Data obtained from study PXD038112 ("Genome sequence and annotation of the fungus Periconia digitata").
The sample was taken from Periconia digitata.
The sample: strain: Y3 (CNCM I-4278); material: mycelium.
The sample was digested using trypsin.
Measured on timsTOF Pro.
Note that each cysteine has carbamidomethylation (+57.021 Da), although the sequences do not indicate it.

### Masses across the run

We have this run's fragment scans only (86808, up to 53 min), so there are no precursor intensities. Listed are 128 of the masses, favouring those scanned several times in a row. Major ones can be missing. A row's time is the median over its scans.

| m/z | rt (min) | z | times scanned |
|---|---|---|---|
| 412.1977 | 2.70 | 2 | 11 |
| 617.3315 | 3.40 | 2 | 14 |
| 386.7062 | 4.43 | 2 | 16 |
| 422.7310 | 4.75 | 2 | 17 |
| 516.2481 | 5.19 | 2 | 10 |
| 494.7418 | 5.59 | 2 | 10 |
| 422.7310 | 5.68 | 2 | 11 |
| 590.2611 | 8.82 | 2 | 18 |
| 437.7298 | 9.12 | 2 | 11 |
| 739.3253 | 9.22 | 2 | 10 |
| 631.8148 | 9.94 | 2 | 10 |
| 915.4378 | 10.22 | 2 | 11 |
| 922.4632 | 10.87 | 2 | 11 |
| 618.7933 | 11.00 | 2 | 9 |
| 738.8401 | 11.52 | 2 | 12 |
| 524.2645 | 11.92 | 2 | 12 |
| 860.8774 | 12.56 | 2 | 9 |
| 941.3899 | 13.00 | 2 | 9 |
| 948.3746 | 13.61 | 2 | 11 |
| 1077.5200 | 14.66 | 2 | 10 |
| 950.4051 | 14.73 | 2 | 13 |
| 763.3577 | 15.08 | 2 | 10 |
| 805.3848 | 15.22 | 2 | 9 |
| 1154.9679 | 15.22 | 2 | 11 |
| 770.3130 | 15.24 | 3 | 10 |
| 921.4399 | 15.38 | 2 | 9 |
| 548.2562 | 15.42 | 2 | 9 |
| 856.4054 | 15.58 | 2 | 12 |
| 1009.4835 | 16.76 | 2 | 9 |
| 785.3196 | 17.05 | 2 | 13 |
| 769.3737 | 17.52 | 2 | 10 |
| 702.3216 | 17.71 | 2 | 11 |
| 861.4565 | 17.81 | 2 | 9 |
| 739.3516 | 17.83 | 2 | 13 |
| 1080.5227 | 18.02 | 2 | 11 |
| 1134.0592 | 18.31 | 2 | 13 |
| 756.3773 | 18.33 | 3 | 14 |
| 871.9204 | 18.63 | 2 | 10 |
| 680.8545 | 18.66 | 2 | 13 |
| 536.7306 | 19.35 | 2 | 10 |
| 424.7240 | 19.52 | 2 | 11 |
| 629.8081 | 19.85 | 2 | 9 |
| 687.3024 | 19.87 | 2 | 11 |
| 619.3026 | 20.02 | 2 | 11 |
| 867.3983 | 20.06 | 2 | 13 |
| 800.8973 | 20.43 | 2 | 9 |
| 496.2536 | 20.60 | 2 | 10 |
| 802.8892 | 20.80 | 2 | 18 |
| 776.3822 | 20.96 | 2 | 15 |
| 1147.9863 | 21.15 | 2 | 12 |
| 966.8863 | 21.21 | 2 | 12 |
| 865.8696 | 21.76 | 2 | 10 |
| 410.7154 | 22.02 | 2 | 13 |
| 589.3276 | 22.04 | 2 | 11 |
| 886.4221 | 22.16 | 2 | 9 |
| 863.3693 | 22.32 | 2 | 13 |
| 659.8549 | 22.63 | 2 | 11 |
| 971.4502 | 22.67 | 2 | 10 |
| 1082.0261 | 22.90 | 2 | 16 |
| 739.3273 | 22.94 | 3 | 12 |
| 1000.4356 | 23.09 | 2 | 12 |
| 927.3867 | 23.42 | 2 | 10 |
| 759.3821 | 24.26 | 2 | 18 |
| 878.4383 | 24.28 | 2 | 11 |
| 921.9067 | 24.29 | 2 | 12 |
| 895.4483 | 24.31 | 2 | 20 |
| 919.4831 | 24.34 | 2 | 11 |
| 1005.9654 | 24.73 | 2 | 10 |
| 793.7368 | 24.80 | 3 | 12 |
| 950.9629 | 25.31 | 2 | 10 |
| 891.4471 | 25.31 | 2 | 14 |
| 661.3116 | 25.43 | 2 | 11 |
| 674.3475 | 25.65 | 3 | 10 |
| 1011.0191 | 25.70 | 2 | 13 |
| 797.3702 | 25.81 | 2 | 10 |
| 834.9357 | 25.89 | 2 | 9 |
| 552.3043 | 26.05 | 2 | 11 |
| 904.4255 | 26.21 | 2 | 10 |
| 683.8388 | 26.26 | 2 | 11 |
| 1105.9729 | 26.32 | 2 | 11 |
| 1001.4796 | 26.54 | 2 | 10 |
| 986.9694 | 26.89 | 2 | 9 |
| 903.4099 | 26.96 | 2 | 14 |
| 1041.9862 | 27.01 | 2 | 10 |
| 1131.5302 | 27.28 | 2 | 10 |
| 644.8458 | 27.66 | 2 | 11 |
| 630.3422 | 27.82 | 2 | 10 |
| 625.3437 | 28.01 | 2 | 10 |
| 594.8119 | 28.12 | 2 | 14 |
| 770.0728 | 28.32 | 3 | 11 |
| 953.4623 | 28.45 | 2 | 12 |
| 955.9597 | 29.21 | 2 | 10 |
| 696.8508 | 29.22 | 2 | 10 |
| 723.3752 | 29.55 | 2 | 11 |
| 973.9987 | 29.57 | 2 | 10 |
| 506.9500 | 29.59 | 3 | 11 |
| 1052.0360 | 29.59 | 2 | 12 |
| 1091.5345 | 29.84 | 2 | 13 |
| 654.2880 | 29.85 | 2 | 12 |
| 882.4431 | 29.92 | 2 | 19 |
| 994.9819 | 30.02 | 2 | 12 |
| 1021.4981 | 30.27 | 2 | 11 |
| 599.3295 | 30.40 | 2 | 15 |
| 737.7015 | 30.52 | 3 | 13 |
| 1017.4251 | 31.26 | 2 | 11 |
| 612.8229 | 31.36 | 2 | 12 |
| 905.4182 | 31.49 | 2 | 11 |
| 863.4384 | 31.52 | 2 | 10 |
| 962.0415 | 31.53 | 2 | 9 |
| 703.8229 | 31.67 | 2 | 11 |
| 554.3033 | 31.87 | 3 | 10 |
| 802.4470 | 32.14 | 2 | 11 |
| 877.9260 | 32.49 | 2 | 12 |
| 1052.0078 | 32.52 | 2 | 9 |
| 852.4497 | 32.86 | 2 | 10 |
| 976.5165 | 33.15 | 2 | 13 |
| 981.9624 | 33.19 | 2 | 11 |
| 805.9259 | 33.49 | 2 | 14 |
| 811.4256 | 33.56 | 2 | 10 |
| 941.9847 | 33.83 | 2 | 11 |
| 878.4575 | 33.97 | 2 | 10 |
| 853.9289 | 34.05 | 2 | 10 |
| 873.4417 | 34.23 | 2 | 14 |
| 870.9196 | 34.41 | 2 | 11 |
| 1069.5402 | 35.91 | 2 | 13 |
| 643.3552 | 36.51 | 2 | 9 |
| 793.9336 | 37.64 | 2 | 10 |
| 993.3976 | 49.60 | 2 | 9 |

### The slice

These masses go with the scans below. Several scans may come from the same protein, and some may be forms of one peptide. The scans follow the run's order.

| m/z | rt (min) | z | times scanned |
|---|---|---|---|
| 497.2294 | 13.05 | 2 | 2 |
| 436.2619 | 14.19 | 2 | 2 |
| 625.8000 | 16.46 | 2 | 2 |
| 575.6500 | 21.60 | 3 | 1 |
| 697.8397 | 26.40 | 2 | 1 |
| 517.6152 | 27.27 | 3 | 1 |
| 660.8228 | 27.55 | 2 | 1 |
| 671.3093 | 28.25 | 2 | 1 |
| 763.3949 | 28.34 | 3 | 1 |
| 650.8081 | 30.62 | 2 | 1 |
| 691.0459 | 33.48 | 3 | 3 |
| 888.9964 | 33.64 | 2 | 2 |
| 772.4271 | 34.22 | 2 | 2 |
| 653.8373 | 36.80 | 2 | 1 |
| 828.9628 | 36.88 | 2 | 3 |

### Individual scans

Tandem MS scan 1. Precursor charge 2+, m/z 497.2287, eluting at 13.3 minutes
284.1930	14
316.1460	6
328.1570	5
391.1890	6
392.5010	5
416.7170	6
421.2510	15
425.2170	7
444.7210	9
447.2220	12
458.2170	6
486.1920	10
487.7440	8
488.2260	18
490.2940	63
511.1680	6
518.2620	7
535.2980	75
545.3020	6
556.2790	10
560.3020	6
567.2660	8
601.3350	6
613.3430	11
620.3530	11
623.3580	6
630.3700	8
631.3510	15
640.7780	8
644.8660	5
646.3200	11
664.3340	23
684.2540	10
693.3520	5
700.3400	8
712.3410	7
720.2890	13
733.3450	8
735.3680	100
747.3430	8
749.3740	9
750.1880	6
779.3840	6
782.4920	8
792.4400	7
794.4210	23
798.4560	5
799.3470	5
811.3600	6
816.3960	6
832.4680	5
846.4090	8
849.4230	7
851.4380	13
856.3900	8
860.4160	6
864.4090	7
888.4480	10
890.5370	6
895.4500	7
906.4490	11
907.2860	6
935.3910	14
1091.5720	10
Top candidate: EEAENFVR
Probability correct: 98%
Other contenders: none in contention
From: Carboxyvinyl-carboxyphosphonate phosphorylmutase (PDIGIT_LOCUS5414, A0A9W4XPB0)
Peak labels:
421.2510,y3
535.2980,y4
664.3340,y5
735.3680,y6
864.4090,y7
720.2890,b6
518.2620,y4-NH3
646.3200,y5-H2O
846.4090,y7-H2O
488.2260,precursor-H2O 2+

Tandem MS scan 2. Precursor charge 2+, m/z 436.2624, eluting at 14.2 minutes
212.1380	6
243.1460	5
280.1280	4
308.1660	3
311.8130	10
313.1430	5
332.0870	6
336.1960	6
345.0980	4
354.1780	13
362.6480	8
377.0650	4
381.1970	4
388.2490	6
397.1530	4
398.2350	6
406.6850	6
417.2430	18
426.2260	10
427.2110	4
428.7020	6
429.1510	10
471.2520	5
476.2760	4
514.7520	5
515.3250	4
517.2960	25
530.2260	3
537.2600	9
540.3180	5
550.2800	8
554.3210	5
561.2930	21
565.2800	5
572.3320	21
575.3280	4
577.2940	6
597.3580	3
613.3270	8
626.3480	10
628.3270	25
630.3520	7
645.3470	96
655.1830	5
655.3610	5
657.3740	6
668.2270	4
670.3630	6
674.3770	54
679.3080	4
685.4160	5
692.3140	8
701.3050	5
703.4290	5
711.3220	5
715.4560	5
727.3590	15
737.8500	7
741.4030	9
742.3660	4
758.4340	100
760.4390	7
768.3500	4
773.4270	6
Top candidate: ILQELQK
Probability correct: 95%
Other contenders: none in contention
From: Enoyl reductase (ER) domain-containing protein (PDIGIT_LOCUS5466, A0A9W4UCK2)
Peak labels:
388.2490,y3
517.2960,y4
645.3470,y5
758.4340,y6
597.3580,b5
628.3270,y5-NH3
741.4030,y6-NH3

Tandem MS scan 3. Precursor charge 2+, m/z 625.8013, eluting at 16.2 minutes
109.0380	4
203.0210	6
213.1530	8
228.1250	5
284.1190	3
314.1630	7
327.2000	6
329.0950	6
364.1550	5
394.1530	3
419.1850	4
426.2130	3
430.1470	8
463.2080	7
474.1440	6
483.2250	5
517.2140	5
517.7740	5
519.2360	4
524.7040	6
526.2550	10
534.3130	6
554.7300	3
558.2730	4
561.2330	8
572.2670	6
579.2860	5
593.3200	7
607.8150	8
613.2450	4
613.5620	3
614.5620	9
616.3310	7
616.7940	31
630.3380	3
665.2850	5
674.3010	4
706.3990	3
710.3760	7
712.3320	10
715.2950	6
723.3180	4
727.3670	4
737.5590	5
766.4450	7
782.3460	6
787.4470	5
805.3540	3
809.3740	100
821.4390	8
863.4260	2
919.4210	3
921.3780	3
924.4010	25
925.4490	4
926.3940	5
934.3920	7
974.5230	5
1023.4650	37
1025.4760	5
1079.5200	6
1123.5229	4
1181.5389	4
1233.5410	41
Top candidate: QVVDPGEYTSR
Probability correct: 99%
Other contenders: none in contention
From: Carboxyvinyl-carboxyphosphonate phosphorylmutase (PDIGIT_LOCUS5414, A0A9W4XPB0)
Peak labels:
526.2550,y4
809.3740,y7
924.4010,y8
1023.4650,y9
327.2000,b3
616.7940,precursor-H2O 2+

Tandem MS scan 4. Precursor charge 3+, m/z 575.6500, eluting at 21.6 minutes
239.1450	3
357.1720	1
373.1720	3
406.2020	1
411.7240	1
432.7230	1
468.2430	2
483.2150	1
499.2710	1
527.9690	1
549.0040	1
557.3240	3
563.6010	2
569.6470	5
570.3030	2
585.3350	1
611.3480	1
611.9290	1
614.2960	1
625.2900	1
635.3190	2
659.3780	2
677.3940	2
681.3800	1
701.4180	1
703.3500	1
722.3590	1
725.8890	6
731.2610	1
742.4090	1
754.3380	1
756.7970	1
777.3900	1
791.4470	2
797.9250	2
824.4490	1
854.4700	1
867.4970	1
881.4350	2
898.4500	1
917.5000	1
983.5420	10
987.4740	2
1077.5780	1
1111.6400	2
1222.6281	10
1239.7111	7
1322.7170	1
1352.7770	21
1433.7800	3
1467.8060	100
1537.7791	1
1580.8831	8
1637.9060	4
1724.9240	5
Top candidate: SGIDIQKPGQNEVLVK
Probability correct: 99%
Other contenders: none in contention
From: Enoyl reductase (ER) domain-containing protein (PDIGIT_LOCUS5466, A0A9W4UCK2)
Peak labels:
701.4180,y6
983.5420,y9
1111.6400,y10
1239.7111,y11
1352.7770,y12
1467.8060,y13
1580.8831,y14
1637.9060,y15
373.1720,b4
742.4090,b7
611.3480,y11-H2O 2+
725.8890,y13-NH3 2+
468.2430,b5-H2O
411.7240,b8-NH3 2+
569.6470,precursor-H2O 3+
357.1720,DIQ internal
625.2900,PGQNEV internal

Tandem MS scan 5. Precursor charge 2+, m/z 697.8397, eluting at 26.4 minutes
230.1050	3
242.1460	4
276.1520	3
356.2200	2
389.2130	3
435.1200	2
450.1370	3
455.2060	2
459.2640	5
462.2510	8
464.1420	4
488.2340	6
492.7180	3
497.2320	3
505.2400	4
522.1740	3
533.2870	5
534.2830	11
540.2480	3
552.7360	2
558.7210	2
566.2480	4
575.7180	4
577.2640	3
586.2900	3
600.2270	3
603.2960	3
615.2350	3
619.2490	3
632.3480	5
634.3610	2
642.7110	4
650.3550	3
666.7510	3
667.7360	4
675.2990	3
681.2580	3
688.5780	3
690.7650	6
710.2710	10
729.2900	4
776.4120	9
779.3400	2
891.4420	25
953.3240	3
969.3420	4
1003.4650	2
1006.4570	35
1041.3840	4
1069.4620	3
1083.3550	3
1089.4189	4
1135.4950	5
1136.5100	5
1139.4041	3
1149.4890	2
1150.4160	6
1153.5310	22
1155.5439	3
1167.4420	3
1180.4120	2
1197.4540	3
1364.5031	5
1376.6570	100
Top candidate: QLFDDGSVASVEK
Probability correct: 99%
Other contenders: none in contention
From: Carboxyvinyl-carboxyphosphonate phosphorylmutase (PDIGIT_LOCUS5414, A0A9W4XPB0)
Peak labels:
276.1520,y2
462.2510,y4
533.2870,y5
632.3480,y6
776.4120,y8
891.4420,y9
1006.4570,y10
1153.5310,y11
577.2640,y11 2+
242.1460,b2
389.2130,b3
1135.4950,y11-H2O
1136.5100,y11-NH3

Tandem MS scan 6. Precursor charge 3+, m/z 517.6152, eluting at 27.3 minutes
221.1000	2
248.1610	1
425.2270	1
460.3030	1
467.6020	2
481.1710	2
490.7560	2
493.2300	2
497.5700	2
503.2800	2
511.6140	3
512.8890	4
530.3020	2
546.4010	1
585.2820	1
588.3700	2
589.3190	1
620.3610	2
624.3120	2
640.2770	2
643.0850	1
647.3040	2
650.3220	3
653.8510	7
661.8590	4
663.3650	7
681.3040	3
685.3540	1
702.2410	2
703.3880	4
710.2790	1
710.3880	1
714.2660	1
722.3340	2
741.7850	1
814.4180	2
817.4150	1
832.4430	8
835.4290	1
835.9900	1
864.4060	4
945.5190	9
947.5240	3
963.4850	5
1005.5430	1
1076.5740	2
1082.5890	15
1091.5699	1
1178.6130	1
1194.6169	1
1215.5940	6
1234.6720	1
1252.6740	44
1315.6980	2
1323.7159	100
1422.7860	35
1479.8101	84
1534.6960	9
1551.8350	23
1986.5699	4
Top candidate: AGVAGLHLEDQVLTK
Probability correct: 99%
Other contenders: none in contention
From: Carboxyvinyl-carboxyphosphonate phosphorylmutase (PDIGIT_LOCUS5414, A0A9W4XPB0)
Peak labels:
248.1610,y2
588.3700,y5
703.3880,y6
832.4430,y7
945.5190,y8
1082.5890,y9
1252.6740,y11
1323.7159,y12
1422.7860,y13
1479.8101,y14
963.4850,b10
814.4180,y7-H2O
1234.6720,y11-H2O
653.8510,y12-NH3 2+
511.6140,precursor-H2O 3+

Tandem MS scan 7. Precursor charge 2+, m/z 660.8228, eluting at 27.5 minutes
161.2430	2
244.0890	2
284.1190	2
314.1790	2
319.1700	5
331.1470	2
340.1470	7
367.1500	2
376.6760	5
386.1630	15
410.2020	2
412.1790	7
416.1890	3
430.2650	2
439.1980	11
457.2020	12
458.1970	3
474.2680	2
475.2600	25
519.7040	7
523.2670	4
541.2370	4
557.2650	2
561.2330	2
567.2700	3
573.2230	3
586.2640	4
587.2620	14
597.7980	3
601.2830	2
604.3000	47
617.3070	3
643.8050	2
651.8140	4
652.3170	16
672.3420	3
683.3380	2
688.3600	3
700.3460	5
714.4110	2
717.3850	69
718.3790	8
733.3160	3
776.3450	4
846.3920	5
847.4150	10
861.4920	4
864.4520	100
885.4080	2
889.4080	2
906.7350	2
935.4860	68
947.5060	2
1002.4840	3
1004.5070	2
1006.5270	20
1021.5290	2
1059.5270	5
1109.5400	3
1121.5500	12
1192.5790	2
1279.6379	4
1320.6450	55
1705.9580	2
Top candidate: AGADAAFLEGVGSR
Probability correct: 99%
Other contenders: none in contention
From: Carboxyvinyl-carboxyphosphonate phosphorylmutase (PDIGIT_LOCUS5414, A0A9W4XPB0)
Peak labels:
319.1700,y3
475.2600,y5
604.3000,y6
717.3850,y7
864.4520,y8
935.4860,y9
1006.5270,y10
1121.5500,y11
1192.5790,y12
386.1630,b5
457.2020,b6
846.3920,b9
1002.4840,b11
847.4150,y8-NH3
586.2640,b7-H2O
885.4080,b10-H2O
651.8140,precursor-H2O 2+
652.3170,precursor-NH3 2+
1320.6450,precursor
244.0890,GAD internal

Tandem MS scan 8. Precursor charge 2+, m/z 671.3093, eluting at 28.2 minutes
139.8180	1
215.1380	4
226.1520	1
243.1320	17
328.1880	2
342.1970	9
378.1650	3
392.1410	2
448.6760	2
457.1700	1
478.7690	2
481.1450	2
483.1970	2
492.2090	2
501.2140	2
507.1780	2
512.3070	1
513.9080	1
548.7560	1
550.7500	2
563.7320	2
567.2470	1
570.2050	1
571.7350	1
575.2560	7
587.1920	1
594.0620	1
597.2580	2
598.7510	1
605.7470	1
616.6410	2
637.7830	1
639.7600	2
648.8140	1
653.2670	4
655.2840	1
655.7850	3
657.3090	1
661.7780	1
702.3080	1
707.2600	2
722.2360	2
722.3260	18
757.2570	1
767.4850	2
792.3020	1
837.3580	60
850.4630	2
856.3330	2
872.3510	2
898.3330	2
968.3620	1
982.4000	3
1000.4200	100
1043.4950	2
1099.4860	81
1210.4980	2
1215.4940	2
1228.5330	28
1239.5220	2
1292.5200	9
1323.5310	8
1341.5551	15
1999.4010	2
Top candidate: IEVYDFEDSPK
Probability correct: 99%
Other contenders: none in contention
From: Enoyl reductase (ER) domain-containing protein (PDIGIT_LOCUS5466, A0A9W4UCK2)
Peak labels:
575.2560,y5
722.3260,y6
837.3580,y7
1000.4200,y8
1099.4860,y9
1228.5330,y10
243.1320,b2
342.1970,b3
226.1520,y2-H2O
982.4000,y8-H2O
492.2090,y8-NH3 2+
1210.4980,y10-H2O
215.1380,a2
378.1650,VYD internal
392.1410,DFE internal

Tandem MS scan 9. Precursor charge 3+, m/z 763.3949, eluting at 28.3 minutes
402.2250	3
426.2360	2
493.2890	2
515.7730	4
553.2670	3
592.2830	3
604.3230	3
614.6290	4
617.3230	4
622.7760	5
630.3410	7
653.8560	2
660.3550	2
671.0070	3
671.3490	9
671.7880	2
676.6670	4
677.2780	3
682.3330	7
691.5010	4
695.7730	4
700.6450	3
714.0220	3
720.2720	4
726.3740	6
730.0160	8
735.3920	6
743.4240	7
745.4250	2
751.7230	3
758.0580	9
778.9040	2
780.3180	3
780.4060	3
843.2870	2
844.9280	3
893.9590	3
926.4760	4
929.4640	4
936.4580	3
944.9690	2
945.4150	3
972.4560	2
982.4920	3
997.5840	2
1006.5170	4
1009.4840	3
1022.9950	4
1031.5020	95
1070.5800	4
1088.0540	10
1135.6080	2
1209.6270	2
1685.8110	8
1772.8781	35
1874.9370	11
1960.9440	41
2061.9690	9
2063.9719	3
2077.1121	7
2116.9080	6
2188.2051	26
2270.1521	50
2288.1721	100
Top candidate: LLTSTSESYVHGGNVLIDPSAK
Probability correct: 99%
Other contenders: none in contention
From: Mannose-1-phosphate guanyltransferase (PDIGIT_LOCUS3716, A0A9W4UAH5)
Peak labels:
630.3410,y6
743.4240,y7
1070.5800,y11
604.3230,y12 2+
653.8560,y13 2+
735.3920,y14 2+
778.9040,y15 2+
1772.8781,y17
1960.9440,y19
2061.9690,y20
1031.5020,y20 2+
1088.0540,y21 2+
726.3740,y14-H2O 2+
972.4560,y19-NH3 2+
1022.9950,y20-NH3 2+
2288.1721,precursor

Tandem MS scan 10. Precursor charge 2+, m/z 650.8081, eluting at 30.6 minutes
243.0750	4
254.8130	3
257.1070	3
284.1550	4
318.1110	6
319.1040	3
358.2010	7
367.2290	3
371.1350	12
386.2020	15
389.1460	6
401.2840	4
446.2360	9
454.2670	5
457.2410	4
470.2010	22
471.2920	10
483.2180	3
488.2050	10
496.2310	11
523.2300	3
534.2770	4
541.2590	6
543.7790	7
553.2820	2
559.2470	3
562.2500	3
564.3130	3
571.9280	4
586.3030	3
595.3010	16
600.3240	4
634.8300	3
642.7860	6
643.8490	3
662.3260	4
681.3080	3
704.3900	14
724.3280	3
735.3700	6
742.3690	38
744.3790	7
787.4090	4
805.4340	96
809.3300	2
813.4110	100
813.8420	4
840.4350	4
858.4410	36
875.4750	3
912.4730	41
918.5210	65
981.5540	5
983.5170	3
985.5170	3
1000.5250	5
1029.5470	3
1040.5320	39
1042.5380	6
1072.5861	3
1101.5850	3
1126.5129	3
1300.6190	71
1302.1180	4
Top candidate: EMGAVAFVDYAK
Probability correct: 99%
Other contenders: none in contention
From: Enoyl reductase (ER) domain-containing protein (PDIGIT_LOCUS5466, A0A9W4UCK2)
Peak labels:
496.2310,y4
595.3010,y5
742.3690,y6
813.4110,y7
912.4730,y8
983.5170,y9
1040.5320,y10
586.3030,y11 2+
318.1110,b3
389.1460,b4
488.2050,b5
559.2470,b6
243.0750,b2-H2O
371.1350,b4-H2O
470.2010,b5-H2O
1300.6190,precursor

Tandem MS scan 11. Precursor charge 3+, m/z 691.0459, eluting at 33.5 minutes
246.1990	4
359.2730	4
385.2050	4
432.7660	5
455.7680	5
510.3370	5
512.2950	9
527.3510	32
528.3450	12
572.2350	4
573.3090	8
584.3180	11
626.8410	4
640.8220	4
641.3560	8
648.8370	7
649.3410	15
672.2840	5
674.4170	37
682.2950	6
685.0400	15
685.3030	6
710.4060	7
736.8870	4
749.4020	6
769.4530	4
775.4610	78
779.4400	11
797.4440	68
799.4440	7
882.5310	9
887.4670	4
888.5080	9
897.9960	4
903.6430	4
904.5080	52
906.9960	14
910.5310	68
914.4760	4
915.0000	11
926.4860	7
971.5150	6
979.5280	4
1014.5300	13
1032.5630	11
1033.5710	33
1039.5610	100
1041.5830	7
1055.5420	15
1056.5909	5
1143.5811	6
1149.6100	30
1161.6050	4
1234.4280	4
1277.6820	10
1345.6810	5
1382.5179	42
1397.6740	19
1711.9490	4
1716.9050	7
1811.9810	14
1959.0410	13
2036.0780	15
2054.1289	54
Top candidate: IELRPTSIEQETFPALVK
Probability correct: 99%
Other contenders: none in contention
From: Mannose-1-phosphate guanyltransferase (PDIGIT_LOCUS3716, A0A9W4UAH5)
Peak labels:
527.3510,y5
674.4170,y6
775.4610,y7
904.5080,y8
1032.5630,y9
1161.6050,y10
915.0000,y16 2+
979.5280,y17 2+
710.4060,b6
797.4440,b7
910.5310,b8
455.7680,b8 2+
1039.5610,b9
584.3180,b10 2+
648.8370,b11 2+
887.4670,y8-NH3
1143.5811,y10-H2O
1811.9810,y16-NH3
779.4400,b7-H2O
1149.6100,b10-H2O
769.4530,a7
882.5310,a8
685.0400,precursor-H2O 3+

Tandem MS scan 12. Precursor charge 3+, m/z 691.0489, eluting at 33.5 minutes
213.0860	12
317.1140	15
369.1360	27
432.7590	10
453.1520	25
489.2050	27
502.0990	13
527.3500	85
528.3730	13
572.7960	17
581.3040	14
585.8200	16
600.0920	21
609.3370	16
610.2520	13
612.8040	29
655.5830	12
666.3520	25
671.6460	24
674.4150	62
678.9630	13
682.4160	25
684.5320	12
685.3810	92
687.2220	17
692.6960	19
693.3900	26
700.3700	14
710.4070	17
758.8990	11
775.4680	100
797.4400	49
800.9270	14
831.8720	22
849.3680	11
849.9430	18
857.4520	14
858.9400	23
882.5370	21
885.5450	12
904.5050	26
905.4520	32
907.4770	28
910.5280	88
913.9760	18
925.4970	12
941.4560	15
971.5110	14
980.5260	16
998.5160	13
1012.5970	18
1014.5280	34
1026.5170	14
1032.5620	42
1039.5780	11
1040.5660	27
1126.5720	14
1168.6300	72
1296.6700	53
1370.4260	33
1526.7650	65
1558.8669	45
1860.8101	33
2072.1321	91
The same precursor as scan 11 and at about the same time. Recurring here: scan 11's b7, b8, b9, y5, y6, y7, y8 and y9.
Top candidate: IELRPTSIEQETFPALVK
Probability correct: 90%
Other contenders: none in contention
From: Mannose-1-phosphate guanyltransferase (PDIGIT_LOCUS3716, A0A9W4UAH5)
Peak labels:
527.3500,y5
674.4150,y6
775.4680,y7
904.5050,y8
1032.5620,y9
581.3040,y10 2+
710.4070,b6
797.4400,b7
910.5280,b8
1039.5780,b9
1296.6700,b11
572.7960,y10-NH3 2+
849.9430,y15-NH3 2+
693.3900,b6-NH3
1526.7650,b13-H2O
682.4160,a6
882.5370,a8
685.3810,precursor-NH3 3+

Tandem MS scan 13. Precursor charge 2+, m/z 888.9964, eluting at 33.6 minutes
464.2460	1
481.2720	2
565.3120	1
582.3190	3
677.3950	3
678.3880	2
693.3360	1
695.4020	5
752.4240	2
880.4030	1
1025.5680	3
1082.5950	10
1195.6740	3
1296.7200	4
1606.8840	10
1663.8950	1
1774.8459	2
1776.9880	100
Top candidate: IGPNVTIGPNVVIGDGVR
Probability correct: 90%
Other contenders: none in contention
From: Mannose-1-phosphate guanyltransferase (PDIGIT_LOCUS3716, A0A9W4UAH5)
Peak labels:
1025.5680,y10
1082.5950,y11
1195.6740,y12
1296.7200,y13
1606.8840,y16
1663.8950,y17
481.2720,b5
582.3190,b6
695.4020,b7
752.4240,b8
464.2460,b5-NH3
677.3950,b7-H2O
678.3880,b7-NH3
1776.9880,precursor

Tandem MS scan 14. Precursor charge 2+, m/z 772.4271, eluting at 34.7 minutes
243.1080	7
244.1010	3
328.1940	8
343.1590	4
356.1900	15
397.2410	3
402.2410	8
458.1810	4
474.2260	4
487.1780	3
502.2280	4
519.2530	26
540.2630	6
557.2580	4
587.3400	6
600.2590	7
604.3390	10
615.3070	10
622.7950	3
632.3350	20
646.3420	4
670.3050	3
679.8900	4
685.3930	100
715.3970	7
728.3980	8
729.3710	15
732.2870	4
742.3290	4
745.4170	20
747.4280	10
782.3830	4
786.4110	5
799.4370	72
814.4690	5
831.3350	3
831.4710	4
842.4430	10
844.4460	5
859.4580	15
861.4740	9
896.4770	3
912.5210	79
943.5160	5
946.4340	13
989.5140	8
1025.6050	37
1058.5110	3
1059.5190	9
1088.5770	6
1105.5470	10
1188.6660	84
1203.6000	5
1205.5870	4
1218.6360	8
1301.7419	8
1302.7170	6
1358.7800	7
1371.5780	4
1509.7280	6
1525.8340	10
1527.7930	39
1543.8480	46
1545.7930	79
Top candidate: NAGIYILNPSVLNR
Probability correct: 99%
Other contenders: none in contention
From: Mannose-1-phosphate guanyltransferase (PDIGIT_LOCUS3716, A0A9W4UAH5)
Peak labels:
402.2410,y3
685.3930,y6
799.4370,y7
912.5210,y8
1025.6050,y9
1188.6660,y10
1301.7419,y11
1358.7800,y12
679.8900,y12 2+
243.1080,b3
356.1900,b4
519.2530,b5
632.3350,b6
745.4170,b7
859.4580,b8
502.2280,b5-NH3
615.3070,b6-NH3
728.3980,b7-NH3
842.4430,b8-NH3
328.1940,a4
604.3390,a6
831.4710,a8
1543.8480,precursor
397.2410,PSVL internal

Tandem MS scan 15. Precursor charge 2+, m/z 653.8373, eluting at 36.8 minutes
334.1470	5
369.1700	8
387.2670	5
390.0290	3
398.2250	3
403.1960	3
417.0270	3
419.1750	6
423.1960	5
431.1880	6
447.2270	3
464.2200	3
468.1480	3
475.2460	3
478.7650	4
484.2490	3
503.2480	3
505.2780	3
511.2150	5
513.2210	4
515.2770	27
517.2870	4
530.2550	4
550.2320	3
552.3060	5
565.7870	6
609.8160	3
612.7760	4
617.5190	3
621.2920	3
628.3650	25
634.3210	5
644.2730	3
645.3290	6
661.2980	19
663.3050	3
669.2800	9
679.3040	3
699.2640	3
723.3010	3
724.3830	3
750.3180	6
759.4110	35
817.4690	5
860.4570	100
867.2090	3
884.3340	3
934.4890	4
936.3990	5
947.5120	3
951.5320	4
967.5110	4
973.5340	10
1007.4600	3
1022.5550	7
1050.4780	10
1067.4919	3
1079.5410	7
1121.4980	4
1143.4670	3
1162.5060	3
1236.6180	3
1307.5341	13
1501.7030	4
Top candidate: ADFLTMIPDGVK
Probability correct: 90%
Other contenders: none in contention
From: Enoyl reductase (ER) domain-containing protein (PDIGIT_LOCUS5466, A0A9W4UCK2)
Peak labels:
515.2770,y5
628.3650,y6
759.4110,y7
860.4570,y8
973.5340,y9
447.2270,b4
679.3040,b6
478.7650,y9-NH3 2+
609.8160,y11-NH3 2+
530.2550,b5-H2O
661.2980,b6-H2O
645.3290,precursor-NH3 2+

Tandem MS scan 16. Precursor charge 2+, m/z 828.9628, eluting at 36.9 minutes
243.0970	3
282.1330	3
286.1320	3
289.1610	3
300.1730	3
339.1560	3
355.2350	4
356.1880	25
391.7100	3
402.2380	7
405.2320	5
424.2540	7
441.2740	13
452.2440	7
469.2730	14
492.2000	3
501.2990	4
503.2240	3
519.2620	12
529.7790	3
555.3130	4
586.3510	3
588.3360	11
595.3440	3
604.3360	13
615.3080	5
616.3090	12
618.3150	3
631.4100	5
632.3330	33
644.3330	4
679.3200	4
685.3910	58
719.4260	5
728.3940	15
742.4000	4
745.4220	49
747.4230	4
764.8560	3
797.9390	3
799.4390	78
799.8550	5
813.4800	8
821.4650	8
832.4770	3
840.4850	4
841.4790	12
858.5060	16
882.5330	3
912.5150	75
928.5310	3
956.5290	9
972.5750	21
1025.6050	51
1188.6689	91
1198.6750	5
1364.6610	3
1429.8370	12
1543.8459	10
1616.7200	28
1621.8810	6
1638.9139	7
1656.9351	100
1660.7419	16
Relative to scan 14, the neutral mass is about 113.07 Da heavier. Recurring here: that scan's y3, y6, y7, y8, y9 and y10. Shifted by that mass: that scan's b3 to 356.1880 (b4 here), b4 to 469.2730 (b5 here), b5 to 632.3330 (b6 here), b6 to 745.4220 (b7 here), b7 to 858.5060 (b8 here).
Top candidate: INAGIYILNPSVLNR
Probability correct: 99%
Other contenders: none in contention
From: Mannose-1-phosphate guanyltransferase (PDIGIT_LOCUS3716, A0A9W4UAH5)
Peak labels:
289.1610,y2
402.2380,y3
588.3360,y5
685.3910,y6
799.4390,y7
912.5150,y8
1025.6050,y9
1188.6689,y10
1429.8370,y13
1543.8459,y14
356.1880,b4
469.2730,b5
632.3330,b6
745.4220,b7
858.5060,b8
391.7100,y7-NH3 2+
452.2440,b5-NH3
615.3080,b6-NH3
728.3940,b7-NH3
840.4850,b8-H2O
841.4790,b8-NH3
604.3360,a6
1656.9351,precursor

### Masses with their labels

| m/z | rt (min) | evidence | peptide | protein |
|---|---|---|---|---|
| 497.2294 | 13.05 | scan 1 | EEAENFVR | Carboxyvinyl-carboxyphosphonate phosphorylmutase (A0A9W4XPB0) |
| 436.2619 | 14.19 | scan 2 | ILQELQK | Enoyl reductase (ER) domain-containing protein (A0A9W4UCK2) |
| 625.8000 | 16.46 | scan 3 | QVVDPGEYTSR | Carboxyvinyl-carboxyphosphonate phosphorylmutase (A0A9W4XPB0) |
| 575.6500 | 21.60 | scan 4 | SGIDIQKPGQNEVLVK | Enoyl reductase (ER) domain-containing protein (A0A9W4UCK2) |
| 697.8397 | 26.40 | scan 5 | QLFDDGSVASVEK | Carboxyvinyl-carboxyphosphonate phosphorylmutase (A0A9W4XPB0) |
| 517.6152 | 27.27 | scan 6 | AGVAGLHLEDQVLTK | Carboxyvinyl-carboxyphosphonate phosphorylmutase (A0A9W4XPB0) |
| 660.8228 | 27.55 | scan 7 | AGADAAFLEGVGSR | Carboxyvinyl-carboxyphosphonate phosphorylmutase (A0A9W4XPB0) |
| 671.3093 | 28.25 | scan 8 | IEVYDFEDSPK | Enoyl reductase (ER) domain-containing protein (A0A9W4UCK2) |
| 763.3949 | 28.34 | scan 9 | LLTSTSESYVHGGNVLIDPSAK | Mannose-1-phosphate guanyltransferase (A0A9W4UAH5) |
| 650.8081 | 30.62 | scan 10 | EMGAVAFVDYAK | Enoyl reductase (ER) domain-containing protein (A0A9W4UCK2) |
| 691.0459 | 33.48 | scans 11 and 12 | IELRPTSIEQETFPALVK | Mannose-1-phosphate guanyltransferase (A0A9W4UAH5) |
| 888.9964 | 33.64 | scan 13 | IGPNVTIGPNVVIGDGVR | Mannose-1-phosphate guanyltransferase (A0A9W4UAH5) |
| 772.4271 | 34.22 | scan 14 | NAGIYILNPSVLNR | Mannose-1-phosphate guanyltransferase (A0A9W4UAH5) |
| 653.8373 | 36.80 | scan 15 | ADFLTMIPDGVK | Enoyl reductase (ER) domain-containing protein (A0A9W4UCK2) |
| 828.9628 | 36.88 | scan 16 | INAGIYILNPSVLNR | Mannose-1-phosphate guanyltransferase (A0A9W4UAH5) |

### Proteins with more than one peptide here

- Scans 1, 3, 5, 6 and 7: 5 peptides of Carboxyvinyl-carboxyphosphonate phosphorylmutase (PDIGIT_LOCUS5414, A0A9W4XPB0). These scans cover residues 57-71, 80-90, 132-153 and 206-218 of its 253 residues.
- Scans 2, 4, 8, 10 and 15: 5 peptides of Enoyl reductase (ER) domain-containing protein (PDIGIT_LOCUS5466, A0A9W4UCK2). These scans cover residues 25-40, 134-145, 215-226 and 321-338 of its 351 residues.
- Scans 9, 11, 12, 13, 14 and 16: 5 peptides of Mannose-1-phosphate guanyltransferase (PDIGIT_LOCUS3716, A0A9W4UAH5). These scans cover residues 172-204, 244-265 and 272-289 of its 364 residues.